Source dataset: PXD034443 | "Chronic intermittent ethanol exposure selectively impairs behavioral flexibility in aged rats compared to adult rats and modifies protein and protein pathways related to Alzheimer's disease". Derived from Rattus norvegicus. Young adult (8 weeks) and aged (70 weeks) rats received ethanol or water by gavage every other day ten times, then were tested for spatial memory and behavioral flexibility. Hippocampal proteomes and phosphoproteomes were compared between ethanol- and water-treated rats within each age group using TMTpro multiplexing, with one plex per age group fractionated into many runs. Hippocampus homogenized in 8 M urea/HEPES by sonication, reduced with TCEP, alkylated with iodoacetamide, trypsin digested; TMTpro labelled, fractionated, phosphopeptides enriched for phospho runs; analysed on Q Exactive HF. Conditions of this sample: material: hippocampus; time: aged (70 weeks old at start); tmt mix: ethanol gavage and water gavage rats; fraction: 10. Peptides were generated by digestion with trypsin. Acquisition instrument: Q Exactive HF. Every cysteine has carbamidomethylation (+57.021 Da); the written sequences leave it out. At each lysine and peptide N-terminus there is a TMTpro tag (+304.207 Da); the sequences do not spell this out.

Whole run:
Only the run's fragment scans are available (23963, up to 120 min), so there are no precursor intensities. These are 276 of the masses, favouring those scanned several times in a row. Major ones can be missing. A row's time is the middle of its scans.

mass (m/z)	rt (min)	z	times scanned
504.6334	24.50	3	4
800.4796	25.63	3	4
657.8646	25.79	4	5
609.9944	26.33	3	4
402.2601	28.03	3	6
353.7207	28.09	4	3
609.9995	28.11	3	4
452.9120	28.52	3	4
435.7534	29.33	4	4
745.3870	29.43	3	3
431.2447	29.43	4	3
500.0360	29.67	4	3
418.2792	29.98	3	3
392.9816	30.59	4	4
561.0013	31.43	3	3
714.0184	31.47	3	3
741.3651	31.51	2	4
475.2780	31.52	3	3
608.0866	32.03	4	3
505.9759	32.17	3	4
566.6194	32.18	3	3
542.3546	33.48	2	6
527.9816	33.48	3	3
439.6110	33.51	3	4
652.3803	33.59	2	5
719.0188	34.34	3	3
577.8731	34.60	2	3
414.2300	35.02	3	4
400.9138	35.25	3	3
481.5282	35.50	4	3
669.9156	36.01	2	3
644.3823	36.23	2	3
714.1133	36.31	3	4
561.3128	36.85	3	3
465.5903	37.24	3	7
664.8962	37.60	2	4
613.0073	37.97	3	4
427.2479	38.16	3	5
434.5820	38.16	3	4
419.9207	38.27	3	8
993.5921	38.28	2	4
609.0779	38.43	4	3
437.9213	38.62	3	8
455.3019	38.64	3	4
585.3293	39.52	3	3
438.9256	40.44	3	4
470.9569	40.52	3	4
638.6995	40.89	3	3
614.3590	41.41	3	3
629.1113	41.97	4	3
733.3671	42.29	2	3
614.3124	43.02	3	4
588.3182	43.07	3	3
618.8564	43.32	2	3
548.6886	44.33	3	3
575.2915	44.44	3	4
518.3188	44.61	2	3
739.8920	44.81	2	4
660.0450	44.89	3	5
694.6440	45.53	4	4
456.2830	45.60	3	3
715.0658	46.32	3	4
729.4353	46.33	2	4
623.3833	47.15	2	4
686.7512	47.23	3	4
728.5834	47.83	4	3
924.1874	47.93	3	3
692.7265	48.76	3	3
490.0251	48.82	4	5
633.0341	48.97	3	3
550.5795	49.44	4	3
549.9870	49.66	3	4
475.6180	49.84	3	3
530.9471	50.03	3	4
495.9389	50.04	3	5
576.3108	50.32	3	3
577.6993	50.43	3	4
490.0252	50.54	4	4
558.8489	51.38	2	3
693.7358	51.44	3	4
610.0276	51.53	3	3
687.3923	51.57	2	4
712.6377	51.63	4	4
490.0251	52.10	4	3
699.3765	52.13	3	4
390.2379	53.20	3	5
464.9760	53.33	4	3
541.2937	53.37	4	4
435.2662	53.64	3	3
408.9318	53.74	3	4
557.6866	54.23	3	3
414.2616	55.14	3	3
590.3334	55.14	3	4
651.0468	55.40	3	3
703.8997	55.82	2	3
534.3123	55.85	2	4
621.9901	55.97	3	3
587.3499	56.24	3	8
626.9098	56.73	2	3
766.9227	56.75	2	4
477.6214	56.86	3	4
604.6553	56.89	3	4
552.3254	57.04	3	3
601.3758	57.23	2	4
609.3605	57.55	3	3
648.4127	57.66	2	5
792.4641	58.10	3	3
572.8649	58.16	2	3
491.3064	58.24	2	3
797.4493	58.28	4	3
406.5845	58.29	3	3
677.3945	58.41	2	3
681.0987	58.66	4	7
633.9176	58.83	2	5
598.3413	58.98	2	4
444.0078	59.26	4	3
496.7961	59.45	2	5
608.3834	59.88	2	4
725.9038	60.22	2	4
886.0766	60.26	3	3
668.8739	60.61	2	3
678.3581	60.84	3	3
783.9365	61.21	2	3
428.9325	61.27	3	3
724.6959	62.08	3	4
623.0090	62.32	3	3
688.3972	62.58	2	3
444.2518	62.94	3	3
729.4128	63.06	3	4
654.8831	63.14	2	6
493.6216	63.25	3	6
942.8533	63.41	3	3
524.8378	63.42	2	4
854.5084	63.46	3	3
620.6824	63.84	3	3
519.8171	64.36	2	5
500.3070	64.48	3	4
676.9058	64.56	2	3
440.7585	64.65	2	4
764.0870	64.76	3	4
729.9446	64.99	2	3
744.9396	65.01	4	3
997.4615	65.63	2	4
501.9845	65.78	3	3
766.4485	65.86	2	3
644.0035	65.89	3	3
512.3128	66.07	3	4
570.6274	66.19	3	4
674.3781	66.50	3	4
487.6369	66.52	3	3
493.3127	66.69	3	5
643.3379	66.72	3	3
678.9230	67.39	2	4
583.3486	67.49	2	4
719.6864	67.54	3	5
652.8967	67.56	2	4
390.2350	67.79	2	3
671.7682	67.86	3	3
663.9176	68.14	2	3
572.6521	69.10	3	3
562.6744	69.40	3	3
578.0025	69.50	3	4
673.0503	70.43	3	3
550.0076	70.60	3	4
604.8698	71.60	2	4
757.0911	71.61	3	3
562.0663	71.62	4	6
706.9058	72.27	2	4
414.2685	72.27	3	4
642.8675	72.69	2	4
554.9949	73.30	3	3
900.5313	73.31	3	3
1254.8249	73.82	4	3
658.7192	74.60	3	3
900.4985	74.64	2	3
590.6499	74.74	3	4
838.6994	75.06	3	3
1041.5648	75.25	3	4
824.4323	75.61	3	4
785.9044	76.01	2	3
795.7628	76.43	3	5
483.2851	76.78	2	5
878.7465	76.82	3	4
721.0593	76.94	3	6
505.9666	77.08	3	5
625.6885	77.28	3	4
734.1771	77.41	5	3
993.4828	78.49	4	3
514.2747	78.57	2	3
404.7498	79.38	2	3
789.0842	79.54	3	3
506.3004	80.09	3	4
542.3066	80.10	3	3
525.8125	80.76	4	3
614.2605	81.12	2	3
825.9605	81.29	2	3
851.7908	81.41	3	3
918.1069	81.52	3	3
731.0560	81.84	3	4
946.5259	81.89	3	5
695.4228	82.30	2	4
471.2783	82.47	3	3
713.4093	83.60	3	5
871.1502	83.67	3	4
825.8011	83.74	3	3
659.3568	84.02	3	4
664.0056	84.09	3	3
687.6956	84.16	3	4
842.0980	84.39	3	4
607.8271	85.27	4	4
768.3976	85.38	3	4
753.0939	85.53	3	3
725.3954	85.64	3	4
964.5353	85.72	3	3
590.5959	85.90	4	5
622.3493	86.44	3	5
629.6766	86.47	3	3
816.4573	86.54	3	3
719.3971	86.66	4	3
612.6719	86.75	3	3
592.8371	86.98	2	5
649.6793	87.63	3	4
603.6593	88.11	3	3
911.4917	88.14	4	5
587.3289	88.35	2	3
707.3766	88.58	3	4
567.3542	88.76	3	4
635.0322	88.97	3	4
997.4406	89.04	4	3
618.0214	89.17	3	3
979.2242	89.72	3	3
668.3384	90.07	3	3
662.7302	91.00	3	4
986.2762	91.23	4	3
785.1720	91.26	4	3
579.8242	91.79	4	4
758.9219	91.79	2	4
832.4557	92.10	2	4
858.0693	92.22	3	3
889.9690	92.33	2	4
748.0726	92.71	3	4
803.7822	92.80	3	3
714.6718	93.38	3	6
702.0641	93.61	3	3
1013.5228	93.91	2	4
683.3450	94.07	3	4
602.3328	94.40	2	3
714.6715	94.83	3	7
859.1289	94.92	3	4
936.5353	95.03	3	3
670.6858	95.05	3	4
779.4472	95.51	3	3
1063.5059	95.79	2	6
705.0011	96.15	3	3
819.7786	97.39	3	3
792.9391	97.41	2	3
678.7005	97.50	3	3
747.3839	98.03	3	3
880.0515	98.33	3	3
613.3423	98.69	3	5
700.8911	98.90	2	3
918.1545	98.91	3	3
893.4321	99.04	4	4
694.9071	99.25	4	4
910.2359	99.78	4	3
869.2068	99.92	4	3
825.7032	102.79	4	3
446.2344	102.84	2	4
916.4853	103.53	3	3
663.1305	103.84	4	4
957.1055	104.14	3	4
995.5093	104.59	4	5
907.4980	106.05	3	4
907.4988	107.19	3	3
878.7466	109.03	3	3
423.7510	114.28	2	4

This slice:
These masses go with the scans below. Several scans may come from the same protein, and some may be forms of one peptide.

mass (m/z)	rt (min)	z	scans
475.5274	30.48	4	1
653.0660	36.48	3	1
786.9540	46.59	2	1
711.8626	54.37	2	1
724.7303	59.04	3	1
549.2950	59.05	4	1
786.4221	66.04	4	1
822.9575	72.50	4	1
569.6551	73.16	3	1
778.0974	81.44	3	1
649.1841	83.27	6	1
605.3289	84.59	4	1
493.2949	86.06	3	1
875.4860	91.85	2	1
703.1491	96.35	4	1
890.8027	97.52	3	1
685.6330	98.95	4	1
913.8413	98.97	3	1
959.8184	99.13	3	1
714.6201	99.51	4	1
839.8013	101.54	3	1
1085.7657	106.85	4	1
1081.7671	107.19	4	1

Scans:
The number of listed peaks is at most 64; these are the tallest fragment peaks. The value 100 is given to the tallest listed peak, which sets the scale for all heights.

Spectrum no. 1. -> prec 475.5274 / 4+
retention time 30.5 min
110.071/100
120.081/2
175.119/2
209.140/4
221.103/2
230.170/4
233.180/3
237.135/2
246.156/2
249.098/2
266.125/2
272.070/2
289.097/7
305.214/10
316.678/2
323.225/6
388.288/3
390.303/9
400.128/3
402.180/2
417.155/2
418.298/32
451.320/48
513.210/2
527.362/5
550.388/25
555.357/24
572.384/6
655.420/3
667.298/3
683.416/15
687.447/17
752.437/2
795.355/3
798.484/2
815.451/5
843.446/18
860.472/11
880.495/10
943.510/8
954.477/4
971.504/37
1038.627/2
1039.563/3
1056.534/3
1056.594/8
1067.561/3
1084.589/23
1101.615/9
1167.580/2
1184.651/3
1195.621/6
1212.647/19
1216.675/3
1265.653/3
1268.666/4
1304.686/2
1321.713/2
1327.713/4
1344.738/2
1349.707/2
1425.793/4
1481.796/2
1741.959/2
Fragment assignments:
110.071: imm H
209.140: internal-HV-CO
237.135: internal-HV
266.125: internal-HQ
289.097: internal-QC
305.214: intact tag
390.303: a1
402.180: internal-CQL
417.155: internal-QCQ
418.298: b1
451.320: y1
527.362: a2
550.388: y2
555.357: b2
655.420: a3
683.416: b3
687.447: y3
798.484: y4-NH3
815.451: a4
843.446: b4
943.510: a5
954.477: b5-NH3
971.504: b5
1056.594: a6
1067.561: b6-NH3
1084.589: b6
1184.651: a7
1195.621: b7-NH3
1212.647: b7
1216.675: y7
1321.713: a8
1327.713: y8-NH3
1344.738: y8
1349.707: b8
1481.796: y9
Proposed peptide: IHQCQLQHVK (high)
From: A-kinase anchoring protein 9 (Akap9, A0A0G2K548)

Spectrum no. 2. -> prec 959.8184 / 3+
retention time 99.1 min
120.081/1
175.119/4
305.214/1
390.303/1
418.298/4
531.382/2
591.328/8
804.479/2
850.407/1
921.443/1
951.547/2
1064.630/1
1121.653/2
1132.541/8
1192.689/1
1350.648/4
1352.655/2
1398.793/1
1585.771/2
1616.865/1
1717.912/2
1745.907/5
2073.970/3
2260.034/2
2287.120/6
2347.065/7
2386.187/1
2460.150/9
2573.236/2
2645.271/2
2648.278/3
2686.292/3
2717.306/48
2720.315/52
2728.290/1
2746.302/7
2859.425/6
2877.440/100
Fragment assignments: nothing assigned
Proposed peptide: no confident match

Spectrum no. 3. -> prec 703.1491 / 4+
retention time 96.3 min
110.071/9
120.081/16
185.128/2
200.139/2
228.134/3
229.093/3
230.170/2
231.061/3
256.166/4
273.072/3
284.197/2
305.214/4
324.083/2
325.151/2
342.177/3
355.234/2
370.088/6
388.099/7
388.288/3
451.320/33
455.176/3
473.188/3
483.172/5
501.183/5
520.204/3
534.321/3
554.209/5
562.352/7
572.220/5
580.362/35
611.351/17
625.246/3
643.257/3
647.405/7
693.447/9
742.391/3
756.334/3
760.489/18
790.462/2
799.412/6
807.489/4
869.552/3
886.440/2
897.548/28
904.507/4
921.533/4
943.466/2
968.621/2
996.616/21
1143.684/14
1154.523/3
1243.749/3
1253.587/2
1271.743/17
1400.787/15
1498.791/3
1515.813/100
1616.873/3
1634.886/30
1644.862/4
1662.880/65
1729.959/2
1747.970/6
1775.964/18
Fragment assignments:
110.071: imm H
120.081: imm F
200.139: internal-LN-CO
228.134: internal-LN
229.093: internal-NN
305.214: intact tag
342.177: internal-LNN
355.234: internal-QLL
451.320: y1
520.204: internal-FQED
534.321: b2
562.352: y2-H2O
580.362: y2
647.405: b3
693.447: y3
760.489: b4
790.462: y4-NH3
807.489: y4
869.552: a5
897.548: b5
904.507: y5-NH3
921.533: y5
968.621: a6
996.616: b6
1143.684: b7
1243.749: a8
1271.743: b8
1400.787: b9
1498.791: b10-NH3
1515.813: b10
1634.886: a11
1644.862: b11-H2O
1662.880: b11
1747.970: a12
1775.964: b12
Proposed peptide: TQLLHVFQEDFILNNLEK (high)
From: DmX-like protein 1 (Dmxl1, A0A8I5ZU67)

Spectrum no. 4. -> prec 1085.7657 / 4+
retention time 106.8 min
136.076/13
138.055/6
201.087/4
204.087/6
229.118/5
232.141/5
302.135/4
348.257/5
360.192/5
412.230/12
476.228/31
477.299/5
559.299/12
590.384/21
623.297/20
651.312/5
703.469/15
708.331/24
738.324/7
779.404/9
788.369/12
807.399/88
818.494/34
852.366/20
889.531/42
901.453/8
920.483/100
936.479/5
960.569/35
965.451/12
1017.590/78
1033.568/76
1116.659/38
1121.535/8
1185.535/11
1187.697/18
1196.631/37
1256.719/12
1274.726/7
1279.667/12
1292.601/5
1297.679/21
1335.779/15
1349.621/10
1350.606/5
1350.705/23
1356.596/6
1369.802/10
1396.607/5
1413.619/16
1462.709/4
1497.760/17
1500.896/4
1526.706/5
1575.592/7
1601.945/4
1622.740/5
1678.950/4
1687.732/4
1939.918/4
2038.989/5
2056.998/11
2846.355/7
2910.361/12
Fragment assignments:
136.076: imm Y
201.087: internal-AE
229.118: internal-LD
232.141: y2
302.135: internal-TAE
412.230: y4-CH4SO
476.228: y4
559.299: y5-CH4SO
623.297: y5
651.312: b3
708.331: b4
738.324: y6
779.404: a5
788.369: y7-CH4SO
807.399: b5
852.366: y7
901.453: y8-CH4SO
920.483: b6
965.451: y8
1033.568: b7
1121.535: y10-CH4SO
1185.535: y10
1196.631: b8
1279.667: b9-H2O
1292.601: y12-CH4SO
1297.679: b9
1349.621: y13-CH4SO
1350.705: b10-H2O
1356.596: y12
1396.607: y13-NH3
1413.619: y13
1462.709: y14-CH4SO
1497.760: b11
1526.706: y14
1622.740: y15-CH4SO
1939.918: b15-H2O
2038.989: b16-H2O
2056.998: b16
Proposed peptide: DCAGVILYTAECATQVALDGIQCLGGNGYINDFPM[Oxidation]GR (high)
From: Isovaleryl-CoA dehydrogenase, mitochondrial (Ivd, P12007)

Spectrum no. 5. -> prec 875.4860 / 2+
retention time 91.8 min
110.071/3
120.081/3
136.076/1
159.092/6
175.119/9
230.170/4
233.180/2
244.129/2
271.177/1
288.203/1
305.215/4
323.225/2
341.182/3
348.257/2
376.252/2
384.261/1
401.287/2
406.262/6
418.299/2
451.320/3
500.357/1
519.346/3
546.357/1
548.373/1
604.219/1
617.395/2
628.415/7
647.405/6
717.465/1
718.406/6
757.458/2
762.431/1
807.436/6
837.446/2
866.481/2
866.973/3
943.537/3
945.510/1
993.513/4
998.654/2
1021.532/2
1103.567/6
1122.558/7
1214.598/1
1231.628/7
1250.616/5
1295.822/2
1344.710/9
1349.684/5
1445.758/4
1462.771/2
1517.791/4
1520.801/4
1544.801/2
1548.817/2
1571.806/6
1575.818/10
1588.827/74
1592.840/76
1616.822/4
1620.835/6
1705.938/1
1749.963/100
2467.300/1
Fragment assignments:
159.092: imm W
175.119: y1
271.177: y2-NH3
288.203: y2
305.215: intact tag
384.261: y3-NH3
401.287: y3
406.262: b1
500.357: y4
519.346: b2
604.219: internal-QCWE
628.415: y5
647.405: b3
757.458: y6
807.436: b4
866.481: precursor-H2O 2+
866.973: precursor-NH3 2+
943.537: y7
993.513: b5
1103.567: y8
1122.558: b6
1214.598: y9-NH3
1231.628: y9
1250.616: b7
1344.710: y10
1349.684: b8
1462.771: b9
1749.963: precursor
Proposed peptide: TLQCWEQVLLR (high)
From: DmX-like protein 1 (Dmxl1, A0A8I5ZU67)

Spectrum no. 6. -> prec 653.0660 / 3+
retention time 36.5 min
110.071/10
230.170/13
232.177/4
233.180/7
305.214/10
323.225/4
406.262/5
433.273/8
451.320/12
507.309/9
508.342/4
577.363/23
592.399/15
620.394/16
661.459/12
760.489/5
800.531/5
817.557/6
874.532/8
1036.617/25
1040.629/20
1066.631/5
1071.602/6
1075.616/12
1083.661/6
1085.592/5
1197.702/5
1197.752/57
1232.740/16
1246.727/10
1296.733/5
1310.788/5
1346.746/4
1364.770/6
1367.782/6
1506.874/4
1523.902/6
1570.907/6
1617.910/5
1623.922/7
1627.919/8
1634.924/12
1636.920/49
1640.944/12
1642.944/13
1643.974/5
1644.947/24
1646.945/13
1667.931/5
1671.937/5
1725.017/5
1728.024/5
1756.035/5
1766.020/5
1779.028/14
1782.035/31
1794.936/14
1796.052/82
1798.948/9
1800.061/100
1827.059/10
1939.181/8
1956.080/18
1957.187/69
Fragment assignments:
110.071: imm H
305.214: intact tag
433.273: b1
451.320: y1
661.459: y3
760.489: b4
800.531: y4-NH3
817.557: y4
874.532: b5
1066.631: y6-NH3
1083.661: y6
1197.702: y7
1296.733: b8
1310.788: y8
1506.874: b10
1957.187: precursor
Proposed peptide: QTLLNHERPIK (fairly high)
From: Fibrinogen beta chain (Fgb, P14480)

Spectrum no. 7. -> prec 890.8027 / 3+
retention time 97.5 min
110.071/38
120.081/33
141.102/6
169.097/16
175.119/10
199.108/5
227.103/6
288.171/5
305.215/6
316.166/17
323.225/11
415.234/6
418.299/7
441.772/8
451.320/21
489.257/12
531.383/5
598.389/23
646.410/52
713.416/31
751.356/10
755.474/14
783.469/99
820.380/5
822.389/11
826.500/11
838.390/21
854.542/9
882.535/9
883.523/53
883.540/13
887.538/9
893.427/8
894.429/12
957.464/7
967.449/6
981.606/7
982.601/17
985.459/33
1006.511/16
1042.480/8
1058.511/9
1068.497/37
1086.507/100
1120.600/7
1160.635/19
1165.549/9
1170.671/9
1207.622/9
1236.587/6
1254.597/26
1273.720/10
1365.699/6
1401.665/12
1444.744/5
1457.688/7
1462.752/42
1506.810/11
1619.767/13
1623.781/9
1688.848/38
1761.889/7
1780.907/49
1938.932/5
Fragment assignments:
120.081: imm F
141.102: internal-PA-CO
169.097: internal-PA
199.108: internal-TP
305.215: intact tag
316.166: internal-PAF
415.234: internal-PAFV
451.320: y1
598.389: y2
713.416: y3
751.356: b4
820.380: b5-H2O
826.500: y4
838.390: b5
883.523: y5
957.464: a6
967.449: b6-H2O
985.459: b6
1058.511: a7
1068.497: b7-H2O
1086.507: b7
1165.549: b8-H2O
1170.671: y8
1236.587: b9-H2O
1254.597: b9
1401.665: b10
Proposed peptide: YAD[Dehydrated]DSFTPAFVSTVGIDFK (low); or YADD[Dehydrated]SFTPAFVSTVGIDFK (low); or YADDS[Dehydrated]FTPAFVSTVGIDFK (very low)
Localization is not certain.
From: Ras-related protein Rab-3A (Rab3a, P63012) (or a close relative)

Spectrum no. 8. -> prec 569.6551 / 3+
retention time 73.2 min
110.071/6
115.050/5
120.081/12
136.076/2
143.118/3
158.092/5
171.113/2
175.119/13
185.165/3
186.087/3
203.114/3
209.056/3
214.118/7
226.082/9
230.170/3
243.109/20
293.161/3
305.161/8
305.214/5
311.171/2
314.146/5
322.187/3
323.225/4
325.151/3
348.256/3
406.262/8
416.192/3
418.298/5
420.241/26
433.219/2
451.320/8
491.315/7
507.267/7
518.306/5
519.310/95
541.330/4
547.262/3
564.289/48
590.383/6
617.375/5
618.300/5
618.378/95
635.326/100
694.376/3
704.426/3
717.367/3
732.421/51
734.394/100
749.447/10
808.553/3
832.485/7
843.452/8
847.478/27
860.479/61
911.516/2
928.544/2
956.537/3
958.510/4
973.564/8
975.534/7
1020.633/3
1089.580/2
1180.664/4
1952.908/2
Fragment assignments:
115.050: internal-GG
120.081: imm F
143.118: internal-VA-CO
158.092: y1-NH3
171.113: internal-VA
175.119: y1
186.087: internal-GQ
214.118: internal-VN
243.109: internal-NQ
305.161: y2-NH3
305.214: intact tag
314.146: internal-AGGQ
322.187: y2
420.241: b1
433.219: y3-NH3
491.315: a2
507.267: y4
519.310: b2
547.262: y5-NH3
564.289: y5
590.383: a3
618.300: y6-NH3
618.378: b3
635.326: y6
704.426: a4
717.367: y7-NH3
732.421: b4
734.394: y7
832.485: a5
843.452: b5-NH3
847.478: y8
860.479: b5
956.537: b6-NH3
958.510: y9-NH3
973.564: b6
975.534: y9
1089.580: y10
Proposed peptide: DVVNQLVAGGQFR (high)
From: Synaptophysin (Syp, P07825)

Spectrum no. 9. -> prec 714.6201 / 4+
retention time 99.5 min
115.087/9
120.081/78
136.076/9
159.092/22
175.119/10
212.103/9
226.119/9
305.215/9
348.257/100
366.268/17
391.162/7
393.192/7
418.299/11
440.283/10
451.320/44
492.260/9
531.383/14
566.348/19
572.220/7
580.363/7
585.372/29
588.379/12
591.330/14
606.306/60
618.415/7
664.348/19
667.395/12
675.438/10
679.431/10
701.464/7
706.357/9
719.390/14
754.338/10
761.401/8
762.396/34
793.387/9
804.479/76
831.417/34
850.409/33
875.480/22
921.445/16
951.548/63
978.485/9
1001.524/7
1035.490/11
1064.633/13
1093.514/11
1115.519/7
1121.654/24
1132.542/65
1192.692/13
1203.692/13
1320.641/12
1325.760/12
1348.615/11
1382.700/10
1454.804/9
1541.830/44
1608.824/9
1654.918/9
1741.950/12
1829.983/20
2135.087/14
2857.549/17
Fragment assignments:
120.081: imm F
175.119: y1
212.103: internal-PN
305.215: intact tag
393.192: y3
418.299: b1
492.260: y4
531.383: b2
591.330: y5
618.415: b3
675.438: b4
706.357: y6
793.387: y7
804.479: b5
850.409: y8
921.445: y9
951.548: b6
1035.490: y10
1064.633: b7
1115.519: y11-NH3
1121.654: b8
1132.542: y11
1192.692: b9
1348.615: y13
Proposed peptide: LISGEFIGALAMSEPNAGSDVVSMR (high)
From: Isovaleryl-CoA dehydrogenase, mitochondrial (Ivd, P12007)

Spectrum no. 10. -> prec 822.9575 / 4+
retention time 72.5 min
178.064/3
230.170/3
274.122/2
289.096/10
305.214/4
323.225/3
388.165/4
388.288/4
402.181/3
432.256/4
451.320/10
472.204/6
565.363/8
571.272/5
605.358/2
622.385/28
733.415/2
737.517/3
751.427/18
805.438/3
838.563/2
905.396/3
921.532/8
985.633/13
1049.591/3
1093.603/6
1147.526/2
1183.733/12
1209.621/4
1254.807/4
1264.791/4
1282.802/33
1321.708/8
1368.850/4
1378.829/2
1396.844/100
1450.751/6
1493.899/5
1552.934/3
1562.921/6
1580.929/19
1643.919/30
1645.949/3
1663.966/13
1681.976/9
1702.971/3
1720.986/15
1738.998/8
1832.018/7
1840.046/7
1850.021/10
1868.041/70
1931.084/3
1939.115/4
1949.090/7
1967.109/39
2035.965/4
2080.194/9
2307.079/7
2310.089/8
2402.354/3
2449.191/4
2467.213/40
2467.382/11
Fragment assignments:
274.122: internal-IC
289.096: internal-CQ
305.214: intact tag
388.165: internal-CQV
402.181: internal-ICQ
451.320: y1
472.204: internal-PSTGE
565.363: y2
571.272: internal-PSTGEV
605.358: y3-NH3
622.385: y3
733.415: y4-H2O
737.517: b1
751.427: y4
805.438: y5-NH3
838.563: b2
921.532: y6
985.633: b3
1049.591: y7
1183.733: b5
1209.621: y8
1254.807: a6
1264.791: b6-H2O
1282.802: b6
1368.850: a7
1378.829: b7-H2O
1396.844: b7
1493.899: b8
1552.934: a9
1562.921: b9-H2O
1580.929: b9
1663.966: b10-H2O
1681.976: b10
1720.986: b11-H2O
1738.998: b11
1840.046: a12
1850.021: b12-H2O
1868.041: b12
1939.115: a13
1949.090: b13-H2O
1967.109: b13
2080.194: b14
Proposed peptide: KTFPTVNPSTGEVICQVAEGNK (high)
From: Aldehyde dehydrogenase, mitochondrial (Aldh2, P11884)

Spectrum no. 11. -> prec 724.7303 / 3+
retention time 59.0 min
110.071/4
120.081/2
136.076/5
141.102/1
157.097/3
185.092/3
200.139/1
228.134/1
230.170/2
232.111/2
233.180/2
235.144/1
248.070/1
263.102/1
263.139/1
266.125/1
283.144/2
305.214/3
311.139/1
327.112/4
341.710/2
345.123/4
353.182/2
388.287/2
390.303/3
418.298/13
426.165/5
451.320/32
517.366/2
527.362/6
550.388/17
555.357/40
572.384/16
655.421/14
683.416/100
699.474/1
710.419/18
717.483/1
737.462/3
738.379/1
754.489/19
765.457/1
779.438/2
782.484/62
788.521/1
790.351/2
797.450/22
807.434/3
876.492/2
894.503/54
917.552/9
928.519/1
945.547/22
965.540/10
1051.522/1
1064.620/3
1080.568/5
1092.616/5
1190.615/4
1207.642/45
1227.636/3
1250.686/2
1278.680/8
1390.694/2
Fragment assignments:
110.071: imm H
120.081: imm F
136.076: imm Y
157.097: internal-PS-CO
185.092: internal-PS
200.139: internal-QV-CO
228.134: internal-QV
235.144: internal-VY-CO
248.070: internal-SC
263.102: internal-FD
263.139: internal-VY
266.125: internal-HQ
283.144: internal-YF-CO
305.214: intact tag
311.139: internal-YF
327.112: internal-PSC-H2O
345.123: internal-PSC
390.303: a1
418.298: b1
426.165: internal-YFD
451.320: y1
527.362: a2
550.388: y2
555.357: b2
655.421: a3
683.416: b3
710.419: y3
754.489: a4
765.457: b4-NH3
779.438: y4-H2O
782.484: b4
797.450: y4
876.492: y5-H2O
894.503: y5
917.552: a5
928.519: b5-NH3
945.547: b5
965.540: y6
1064.620: a6
1080.568: y7
1092.616: b6
1190.615: b7-NH3
1207.642: b7
1227.636: y8
1250.686: a8
1278.680: b8
1390.694: y9
Proposed peptide: LHQVYFDAPSCVK (high)
From: Synaptophysin (Syp, P07825)

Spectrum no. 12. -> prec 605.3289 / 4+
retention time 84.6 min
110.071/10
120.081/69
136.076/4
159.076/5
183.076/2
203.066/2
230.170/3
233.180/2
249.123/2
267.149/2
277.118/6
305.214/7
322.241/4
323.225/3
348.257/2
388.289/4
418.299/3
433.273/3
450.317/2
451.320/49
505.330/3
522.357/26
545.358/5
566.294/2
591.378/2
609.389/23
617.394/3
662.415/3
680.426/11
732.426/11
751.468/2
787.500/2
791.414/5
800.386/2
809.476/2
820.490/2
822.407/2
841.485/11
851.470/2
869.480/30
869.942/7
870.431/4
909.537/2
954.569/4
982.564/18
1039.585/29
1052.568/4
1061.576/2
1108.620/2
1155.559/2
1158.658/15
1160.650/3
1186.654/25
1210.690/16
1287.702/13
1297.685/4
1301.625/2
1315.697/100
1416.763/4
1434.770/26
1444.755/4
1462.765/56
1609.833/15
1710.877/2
Fragment assignments:
110.071: imm H
120.081: imm F
159.076: internal-AS
249.123: internal-FE-CO
277.118: internal-FE
305.214: intact tag
433.273: b1
451.320: y1
505.330: y2-NH3
522.357: y2
591.378: y3-H2O
609.389: y3
617.394: b3
662.415: y4-H2O
680.426: y4
732.426: b4
809.476: y5
841.485: a5
851.470: b5-H2O
869.480: b5
869.942: b12 2+
954.569: a6
982.564: b6
1039.585: b7
1158.658: a8
1186.654: b8
1287.702: a9
1297.685: b9-H2O
1315.697: b9
1434.770: a10
1444.755: b10-H2O
1462.765: b10
1609.833: b11
Proposed peptide: QLADHLGFEFFEASAK (high)
From: Ras-related protein Rab-3A (Rab3a, P63012)

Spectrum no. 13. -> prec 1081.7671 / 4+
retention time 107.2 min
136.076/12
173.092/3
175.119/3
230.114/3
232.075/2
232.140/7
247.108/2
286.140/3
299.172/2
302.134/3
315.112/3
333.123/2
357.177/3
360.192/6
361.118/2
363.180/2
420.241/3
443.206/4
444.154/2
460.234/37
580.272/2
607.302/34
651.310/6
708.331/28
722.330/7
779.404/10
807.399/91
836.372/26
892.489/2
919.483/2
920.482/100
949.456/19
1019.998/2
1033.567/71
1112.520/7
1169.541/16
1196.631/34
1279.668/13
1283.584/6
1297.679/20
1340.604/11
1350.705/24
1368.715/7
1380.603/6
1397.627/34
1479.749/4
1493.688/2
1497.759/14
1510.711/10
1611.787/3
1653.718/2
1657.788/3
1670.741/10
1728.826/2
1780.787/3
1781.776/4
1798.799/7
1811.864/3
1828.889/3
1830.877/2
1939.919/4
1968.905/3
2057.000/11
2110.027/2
Against scan 4, this peptide measures about 15.99 Da lighter. The peaks in common include scan 4's b5, b6, b7, b8, b9, b11, b16 and y2. Moved by the same mass: that scan's y4 to 460.234, y5 to 607.302, y6 to 722.330, y7 to 836.372, y8 to 949.456.
Fragment assignments:
136.076: imm Y
173.092: internal-TA
175.119: y1
230.114: internal-TQ
232.075: internal-CA
232.140: y2
286.140: internal-LDG
299.172: internal-QVA
302.134: internal-TAE
315.112: internal-CAT-H2O
333.123: internal-CAT
357.177: internal-ALDG
361.118: internal-AEC
363.180: y3
420.241: b1
443.206: y4-NH3
460.234: y4
580.272: b2
607.302: y5
651.310: b3
708.331: b4
722.330: y6
779.404: a5
807.399: b5
836.372: y7
892.489: a6
920.482: b6
949.456: y8
1033.567: b7
1112.520: y9
1169.541: y10
1196.631: b8
1279.668: b9-H2O
1283.584: y11
1297.679: b9
1340.604: y12
1350.705: b10-H2O
1368.715: b10
1380.603: y13-NH3
1397.627: y13
1479.749: b11-H2O
1493.688: y14-NH3
1497.759: b11
1510.711: y14
1653.718: y15-NH3
1657.788: b12
1670.741: y15
1728.826: b13
1780.787: y16-H2O
1781.776: y16-NH3
1798.799: y16
1811.864: b14-H2O
1939.919: b15-H2O
1968.905: y18
2057.000: b16
2110.027: b17-H2O
Proposed peptide: DCAGVILYTAECATQVALDGIQCLGGNGYINDFPMGR (high)
From: Isovaleryl-CoA dehydrogenase, mitochondrial (Ivd, P12007)

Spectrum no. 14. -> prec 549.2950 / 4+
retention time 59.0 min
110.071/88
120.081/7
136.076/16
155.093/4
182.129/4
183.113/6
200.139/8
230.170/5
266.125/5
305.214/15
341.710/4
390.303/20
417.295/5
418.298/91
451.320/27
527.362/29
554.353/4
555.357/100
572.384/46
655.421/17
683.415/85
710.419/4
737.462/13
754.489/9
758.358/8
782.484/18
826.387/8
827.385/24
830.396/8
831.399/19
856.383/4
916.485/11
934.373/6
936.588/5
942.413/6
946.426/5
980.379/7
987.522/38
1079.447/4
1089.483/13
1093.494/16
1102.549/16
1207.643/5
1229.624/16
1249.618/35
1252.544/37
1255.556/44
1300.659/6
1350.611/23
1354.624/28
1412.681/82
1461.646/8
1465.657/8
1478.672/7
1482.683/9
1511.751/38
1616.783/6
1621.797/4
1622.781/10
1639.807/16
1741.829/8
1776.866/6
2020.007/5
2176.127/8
Relative to scan 11, this peptide measures about 21.98 Da heavier. Shared peaks include scan 11's b1, b2, b3, b4, y1 and y3. Shifted by that mass: that scan's b7 to 1229.624, b8 to 1300.659, y7 to 1102.549, y8 to 1249.618, y9 to 1412.681.
Fragment assignments:
110.071: imm H
120.081: imm F
136.076: imm Y
266.125: internal-HQ
305.214: intact tag
390.303: a1
418.298: b1
451.320: y1
527.362: a2
555.357: b2
655.421: a3
683.415: b3
710.419: y3
754.489: a4
782.484: b4
1102.549: y7
1229.624: b7
1249.618: y8
1300.659: b8
1412.681: y9
1511.751: y10
1621.797: y11-H2O
1622.781: y11-NH3
1639.807: y11
1776.866: y12
Proposed peptide: LHQVYFDAPSCVK with a sodium ion in place of a proton (+21.982 Da) (unlocalised) (fairly high)
From: Synaptophysin (Syp, P07825)

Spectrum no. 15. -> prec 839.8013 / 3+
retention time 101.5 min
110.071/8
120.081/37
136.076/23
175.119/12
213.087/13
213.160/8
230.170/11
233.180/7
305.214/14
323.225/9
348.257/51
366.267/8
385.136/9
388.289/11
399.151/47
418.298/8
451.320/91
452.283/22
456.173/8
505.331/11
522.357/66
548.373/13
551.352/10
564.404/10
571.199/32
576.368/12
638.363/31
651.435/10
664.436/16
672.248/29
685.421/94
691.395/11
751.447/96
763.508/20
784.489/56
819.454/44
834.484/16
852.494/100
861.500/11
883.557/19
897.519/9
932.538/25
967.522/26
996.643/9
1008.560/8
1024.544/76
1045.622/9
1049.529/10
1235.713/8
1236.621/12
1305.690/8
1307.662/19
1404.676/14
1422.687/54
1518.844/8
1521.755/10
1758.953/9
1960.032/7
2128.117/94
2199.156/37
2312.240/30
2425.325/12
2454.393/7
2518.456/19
Fragment assignments:
120.081: imm F
136.076: imm Y
213.087: internal-PD
213.160: internal-VL
305.214: intact tag
385.136: internal-N[Deamidated]GPD
399.151: internal-PDAD
451.320: y1
452.283: b1
505.331: y2-NH3
522.357: y2
638.363: b2
685.421: y3
751.447: b3
784.489: y4
834.484: b4-H2O
852.494: b4
883.557: y5
967.522: b5
996.643: y6
1024.544: b6
1236.621: b8
1307.662: b9
1404.676: b10-H2O
1422.687: b10
1521.755: b11
Proposed peptide: FWITN[Deamidated]GPDADVLVVYAK (high)
From: Isovaleryl-CoA dehydrogenase, mitochondrial (Ivd, P12007)

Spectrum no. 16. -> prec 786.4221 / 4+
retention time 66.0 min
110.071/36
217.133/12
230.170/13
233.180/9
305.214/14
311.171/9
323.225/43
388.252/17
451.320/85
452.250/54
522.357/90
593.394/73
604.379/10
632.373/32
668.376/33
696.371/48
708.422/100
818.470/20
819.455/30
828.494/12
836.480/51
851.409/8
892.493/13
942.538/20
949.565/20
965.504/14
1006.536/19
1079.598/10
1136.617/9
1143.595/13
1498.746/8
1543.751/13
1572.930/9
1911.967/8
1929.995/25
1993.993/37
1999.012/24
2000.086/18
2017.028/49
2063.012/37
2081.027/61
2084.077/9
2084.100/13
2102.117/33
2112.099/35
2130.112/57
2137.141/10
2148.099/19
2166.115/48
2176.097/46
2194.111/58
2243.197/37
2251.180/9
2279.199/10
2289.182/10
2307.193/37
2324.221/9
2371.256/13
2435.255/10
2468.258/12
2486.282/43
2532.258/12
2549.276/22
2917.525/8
Fragment assignments: nothing assigned
Proposed peptide: no reliable match

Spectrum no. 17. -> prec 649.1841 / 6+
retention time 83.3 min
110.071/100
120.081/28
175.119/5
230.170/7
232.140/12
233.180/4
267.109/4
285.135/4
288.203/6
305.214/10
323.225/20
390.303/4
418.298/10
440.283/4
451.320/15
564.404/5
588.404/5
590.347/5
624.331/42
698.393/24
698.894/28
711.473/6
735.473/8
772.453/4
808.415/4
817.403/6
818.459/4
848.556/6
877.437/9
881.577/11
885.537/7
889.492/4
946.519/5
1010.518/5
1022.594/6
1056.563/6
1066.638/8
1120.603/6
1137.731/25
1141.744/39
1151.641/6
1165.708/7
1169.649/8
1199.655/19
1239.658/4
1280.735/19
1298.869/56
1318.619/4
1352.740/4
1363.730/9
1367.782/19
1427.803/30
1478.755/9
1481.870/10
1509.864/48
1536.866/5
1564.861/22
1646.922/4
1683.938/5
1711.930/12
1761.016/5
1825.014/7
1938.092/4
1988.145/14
Fragment assignments: nothing assigned
Proposed peptide: no reliable match

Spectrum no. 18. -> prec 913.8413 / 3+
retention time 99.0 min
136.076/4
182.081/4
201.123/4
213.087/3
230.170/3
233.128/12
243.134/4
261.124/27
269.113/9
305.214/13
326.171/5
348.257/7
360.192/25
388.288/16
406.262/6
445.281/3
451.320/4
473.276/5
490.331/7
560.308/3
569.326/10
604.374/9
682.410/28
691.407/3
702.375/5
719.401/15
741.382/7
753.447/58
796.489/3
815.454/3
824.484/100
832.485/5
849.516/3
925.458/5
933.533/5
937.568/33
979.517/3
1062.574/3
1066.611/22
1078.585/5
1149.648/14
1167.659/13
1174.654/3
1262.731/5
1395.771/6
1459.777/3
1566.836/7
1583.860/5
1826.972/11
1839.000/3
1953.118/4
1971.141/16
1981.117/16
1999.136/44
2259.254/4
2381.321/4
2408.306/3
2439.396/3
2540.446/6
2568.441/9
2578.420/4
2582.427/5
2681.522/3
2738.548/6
Fragment assignments:
136.076: imm Y
182.081: y1
201.123: internal-IS
233.128: internal-PY-CO
243.134: internal-LE
261.124: internal-PY
269.113: y2
305.214: intact tag
360.192: internal-PYV
406.262: b1
473.276: internal-PYVI
490.331: internal-GK
560.308: internal-PYVIS
569.326: b2
604.374: internal-NGK
682.410: b3
719.401: internal-DNGK
741.382: y6
753.447: b4
796.489: a5
824.484: b5
937.568: b6
1066.611: b7
1149.648: b8-H2O
1167.659: b8
1262.731: b9-H2O
1395.771: b10
1459.777: y10
1566.836: b12
1971.141: a13
1981.117: b13-H2O
1999.136: b13
2259.254: b15
2540.446: b18-H2O
Proposed peptide: TYLAALETLDNGKPYVISY (high)
From: Aldehyde dehydrogenase, mitochondrial (Aldh2, P11884)

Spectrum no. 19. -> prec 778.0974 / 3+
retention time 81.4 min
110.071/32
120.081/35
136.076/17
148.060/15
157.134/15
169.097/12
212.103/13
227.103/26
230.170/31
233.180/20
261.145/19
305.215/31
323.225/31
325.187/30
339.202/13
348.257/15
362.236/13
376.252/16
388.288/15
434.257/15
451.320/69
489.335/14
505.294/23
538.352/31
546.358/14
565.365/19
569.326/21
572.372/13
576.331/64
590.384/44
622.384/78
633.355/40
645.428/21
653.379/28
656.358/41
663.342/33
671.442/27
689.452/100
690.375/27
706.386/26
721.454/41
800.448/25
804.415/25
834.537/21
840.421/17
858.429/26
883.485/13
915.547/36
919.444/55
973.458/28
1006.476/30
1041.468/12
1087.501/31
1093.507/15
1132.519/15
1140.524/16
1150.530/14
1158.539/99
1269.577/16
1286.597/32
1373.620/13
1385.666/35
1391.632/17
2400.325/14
Fragment assignments:
136.076: imm Y
305.215: intact tag
451.320: y1
565.365: y2
569.326: b2
622.384: y3
656.358: b3
721.454: y4
834.537: y5
840.421: b4-H2O
858.429: b4
973.458: b5
1087.501: b6
1140.524: b7-H2O
1158.539: b7
1269.577: b8-NH3
1286.597: b8
1385.666: b9
Proposed peptide: TYSW[Oxidation]DNAQVLLVGNK (low); or TYSW[Oxidation]DNAQVILVGNK (very low)
The I/L forms fit the peaks equally well.
From: Ras-related protein Rab-3A (Rab3a, P63012) (or a close relative)

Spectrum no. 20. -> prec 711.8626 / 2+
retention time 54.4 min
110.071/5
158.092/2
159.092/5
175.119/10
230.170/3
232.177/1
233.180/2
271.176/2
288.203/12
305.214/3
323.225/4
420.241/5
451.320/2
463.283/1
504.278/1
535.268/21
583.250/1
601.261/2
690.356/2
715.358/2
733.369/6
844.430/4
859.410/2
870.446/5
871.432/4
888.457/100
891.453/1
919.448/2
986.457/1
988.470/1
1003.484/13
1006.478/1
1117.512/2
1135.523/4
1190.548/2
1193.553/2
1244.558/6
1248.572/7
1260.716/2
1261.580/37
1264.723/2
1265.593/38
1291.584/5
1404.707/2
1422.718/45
Fragment assignments:
158.092: y1-NH3
159.092: imm W
175.119: y1
271.176: y2-NH3
288.203: y2
305.214: intact tag
420.241: b1
504.278: y4
535.268: b2
601.261: internal-PTWSE
690.356: y5
715.358: b4-H2O
733.369: b4
870.446: y7-H2O
871.432: y7-NH3
888.457: y7
891.453: a5
919.448: b5
986.457: y8-NH3
988.470: b6-H2O
1003.484: y8
1006.478: b6
1117.512: b7-H2O
1135.523: b7
1422.718: precursor
Proposed peptide: DDPTWSELR (high)
From: DmX-like protein 1 (Dmxl1, A0A8I5ZU67)

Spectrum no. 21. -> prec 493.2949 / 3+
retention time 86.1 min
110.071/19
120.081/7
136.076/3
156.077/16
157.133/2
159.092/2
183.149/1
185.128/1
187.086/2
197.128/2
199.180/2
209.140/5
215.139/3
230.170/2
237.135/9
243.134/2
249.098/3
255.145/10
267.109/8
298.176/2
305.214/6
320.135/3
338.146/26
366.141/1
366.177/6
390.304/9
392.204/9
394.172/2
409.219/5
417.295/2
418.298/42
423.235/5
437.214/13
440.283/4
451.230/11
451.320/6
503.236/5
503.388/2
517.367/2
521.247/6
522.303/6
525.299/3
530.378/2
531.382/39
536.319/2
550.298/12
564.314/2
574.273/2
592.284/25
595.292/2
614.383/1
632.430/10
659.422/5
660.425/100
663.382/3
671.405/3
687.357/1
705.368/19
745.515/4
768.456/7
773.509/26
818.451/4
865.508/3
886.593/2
Fragment assignments:
110.071: imm H
156.077: y1
157.133: internal-LA-CO
185.128: internal-LA
215.139: internal-LE-CO
237.135: y2-H2O
243.134: internal-LE
249.098: internal-EH-H2O
255.145: y2
267.109: internal-EH
305.214: intact tag
320.135: internal-AEH-H2O
338.146: internal-AEH
366.177: internal-EHV
390.304: a1
392.204: y3
418.298: b1
437.214: internal-AEHV
451.230: internal-LAEH
503.236: y4-H2O
503.388: a2
521.247: y4
531.382: b2
574.273: y5-H2O
592.284: y5
632.430: a3
660.425: b3
687.357: y6-H2O
705.368: y6
745.515: a4
773.509: b4
818.451: y7
886.593: b5
Proposed peptide: LLEILAEHVH (high)
From: Receptor-type tyrosine-protein phosphatase-like N (Ptprn, Q63259)

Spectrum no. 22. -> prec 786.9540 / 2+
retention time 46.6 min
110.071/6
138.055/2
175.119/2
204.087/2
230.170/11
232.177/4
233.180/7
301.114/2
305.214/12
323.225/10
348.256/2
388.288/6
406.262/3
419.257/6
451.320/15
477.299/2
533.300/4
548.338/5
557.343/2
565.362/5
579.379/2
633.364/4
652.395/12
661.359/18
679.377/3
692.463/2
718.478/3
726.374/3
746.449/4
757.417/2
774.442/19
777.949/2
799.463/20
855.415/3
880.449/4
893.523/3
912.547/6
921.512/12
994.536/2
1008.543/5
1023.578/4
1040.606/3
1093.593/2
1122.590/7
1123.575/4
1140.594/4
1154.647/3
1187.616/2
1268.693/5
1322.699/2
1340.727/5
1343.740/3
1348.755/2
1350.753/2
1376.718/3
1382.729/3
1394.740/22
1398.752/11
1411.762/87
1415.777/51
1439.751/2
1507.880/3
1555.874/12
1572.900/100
Fragment assignments:
305.214: intact tag
419.257: b1
451.320: y1
533.300: b2
548.338: y2-NH3
565.362: y2
633.364: a3
652.395: y3
661.359: b3
746.449: a4
757.417: b4-NH3
774.442: b4
777.949: precursor-H2O 2+
799.463: y4
912.547: y5
921.512: b5
1008.543: b6
1023.578: y6-NH3
1040.606: y6
1122.590: b7
1154.647: y7
1572.900: precursor
Proposed peptide: NNQIFSNK (high)
From: F-box protein 10 (Fbxo10, A0ABK0LMG6)

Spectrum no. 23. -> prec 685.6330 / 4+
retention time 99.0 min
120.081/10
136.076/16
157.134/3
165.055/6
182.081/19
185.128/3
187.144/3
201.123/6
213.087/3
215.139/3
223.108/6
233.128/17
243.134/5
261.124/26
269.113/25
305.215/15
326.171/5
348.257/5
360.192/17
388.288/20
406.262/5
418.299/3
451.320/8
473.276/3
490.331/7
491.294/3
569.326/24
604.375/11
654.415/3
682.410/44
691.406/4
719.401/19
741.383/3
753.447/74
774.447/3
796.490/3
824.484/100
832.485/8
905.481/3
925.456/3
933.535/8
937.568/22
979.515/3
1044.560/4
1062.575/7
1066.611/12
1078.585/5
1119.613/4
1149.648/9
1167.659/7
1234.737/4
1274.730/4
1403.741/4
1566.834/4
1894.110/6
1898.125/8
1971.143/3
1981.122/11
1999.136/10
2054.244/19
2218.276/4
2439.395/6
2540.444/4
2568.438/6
The same neutral mass as scan 18, in a different charge state and at about the same time. Shared peaks include scan 18's b6, b7, b8, b12, b13, y1, y2 and y6.
Fragment assignments:
136.076: imm Y
157.134: internal-LA-CO
182.081: y1
185.128: internal-LA
187.144: internal-TL-CO
201.123: internal-IS
215.139: internal-TL
233.128: internal-PY-CO
243.134: internal-LE
261.124: internal-PY
269.113: y2
305.215: intact tag
360.192: internal-PYV
406.262: b1
473.276: internal-PYVI
490.331: internal-GK
569.326: b2
604.375: internal-NGK
654.415: a3
682.410: b3
719.401: internal-DNGK
741.383: y6
753.447: b4
796.490: a5
824.484: b5
937.568: b6
1066.611: b7
1149.648: b8-H2O
1167.659: b8
1566.834: b12
1971.143: a13
1981.122: b13-H2O
1999.136: b13
2540.444: b18-H2O
Proposed peptide: TYLAALETLDNGKPYVISY (high)
From: Aldehyde dehydrogenase, mitochondrial (Aldh2, P11884)

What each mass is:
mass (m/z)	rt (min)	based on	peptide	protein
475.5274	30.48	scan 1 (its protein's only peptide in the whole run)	IHQCQLQHVK	Akap9 (rests on one peptide)
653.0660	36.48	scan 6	QTLLNHERPIK	Fgb
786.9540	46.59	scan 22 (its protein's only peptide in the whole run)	NNQIFSNK	Fbxo10 (rests on one peptide)
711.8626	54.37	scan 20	DDPTWSELR	Dmxl1
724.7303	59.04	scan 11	LHQVYFDAPSCVK	Syp
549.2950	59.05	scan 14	LHQVYFDAPSCVK and a sodium ion in place of a proton (+21.982 Da), position not fixed by the fragments	Syp
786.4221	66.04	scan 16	not assigned	-
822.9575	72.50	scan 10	KTFPTVNPSTGEVICQVAEGNK	Aldh2
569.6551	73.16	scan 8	DVVNQLVAGGQFR	Syp
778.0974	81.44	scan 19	TYSW[Oxidation]DNAQVLLVGNK (I or L uncertain)	Rab3a (or a close relative)
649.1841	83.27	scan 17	not assigned	-
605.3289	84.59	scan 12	QLADHLGFEFFEASAK	Rab3a
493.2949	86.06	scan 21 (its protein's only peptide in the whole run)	LLEILAEHVH	Ptprn (rests on one peptide)
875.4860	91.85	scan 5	TLQCWEQVLLR	Dmxl1
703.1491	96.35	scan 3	TQLLHVFQEDFILNNLEK	Dmxl1
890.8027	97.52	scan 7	YAD[Dehydrated]DSFTPAFVSTVGIDFK (site uncertain)	Rab3a (or a close relative)
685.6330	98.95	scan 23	TYLAALETLDNGKPYVISY	Aldh2
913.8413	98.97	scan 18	TYLAALETLDNGKPYVISY	Aldh2
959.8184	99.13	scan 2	not assigned	-
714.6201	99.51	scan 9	LISGEFIGALAMSEPNAGSDVVSMR	Ivd
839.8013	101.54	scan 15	FWITN[Deamidated]GPDADVLVVYAK	Ivd
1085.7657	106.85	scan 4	DCAGVILYTAECATQVALDGIQCLGGNGYINDFPM[Oxidation]GR	Ivd
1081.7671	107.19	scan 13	DCAGVILYTAECATQVALDGIQCLGGNGYINDFPMGR	Ivd

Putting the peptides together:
- Scans 3, 5 and 20: 3 peptides of DmX-like protein 1 (Dmxl1, A0A8I5ZU67). These scans cover residues 827-844, 1596-1604 and 2566-2576 of its 3064 residues.
- Scans 4, 9, 13 and 15: 3 peptides of Isovaleryl-CoA dehydrogenase, mitochondrial (Ivd, P12007). These scans cover residues 154-178, 195-211 and 357-393 of its 424 residues.
- Scans 7, 12 and 19: 3 peptides of Ras-related protein Rab-3A (Rab3a, P63012). These scans cover residues 42-60, 122-136 and 152-167 of its 220 residues. 2 of the peptides could also come from a close relative.
- Scans 8, 11 and 14: 2 peptides of Synaptophysin (Syp, P07825). These scans cover residues 2-14 and 71-83 of its 307 residues.
- Scans 10, 18 and 23: 2 peptides of Aldehyde dehydrogenase, mitochondrial (Aldh2, P11884). These scans cover residues 54-75 and 119-137 of its 519 residues.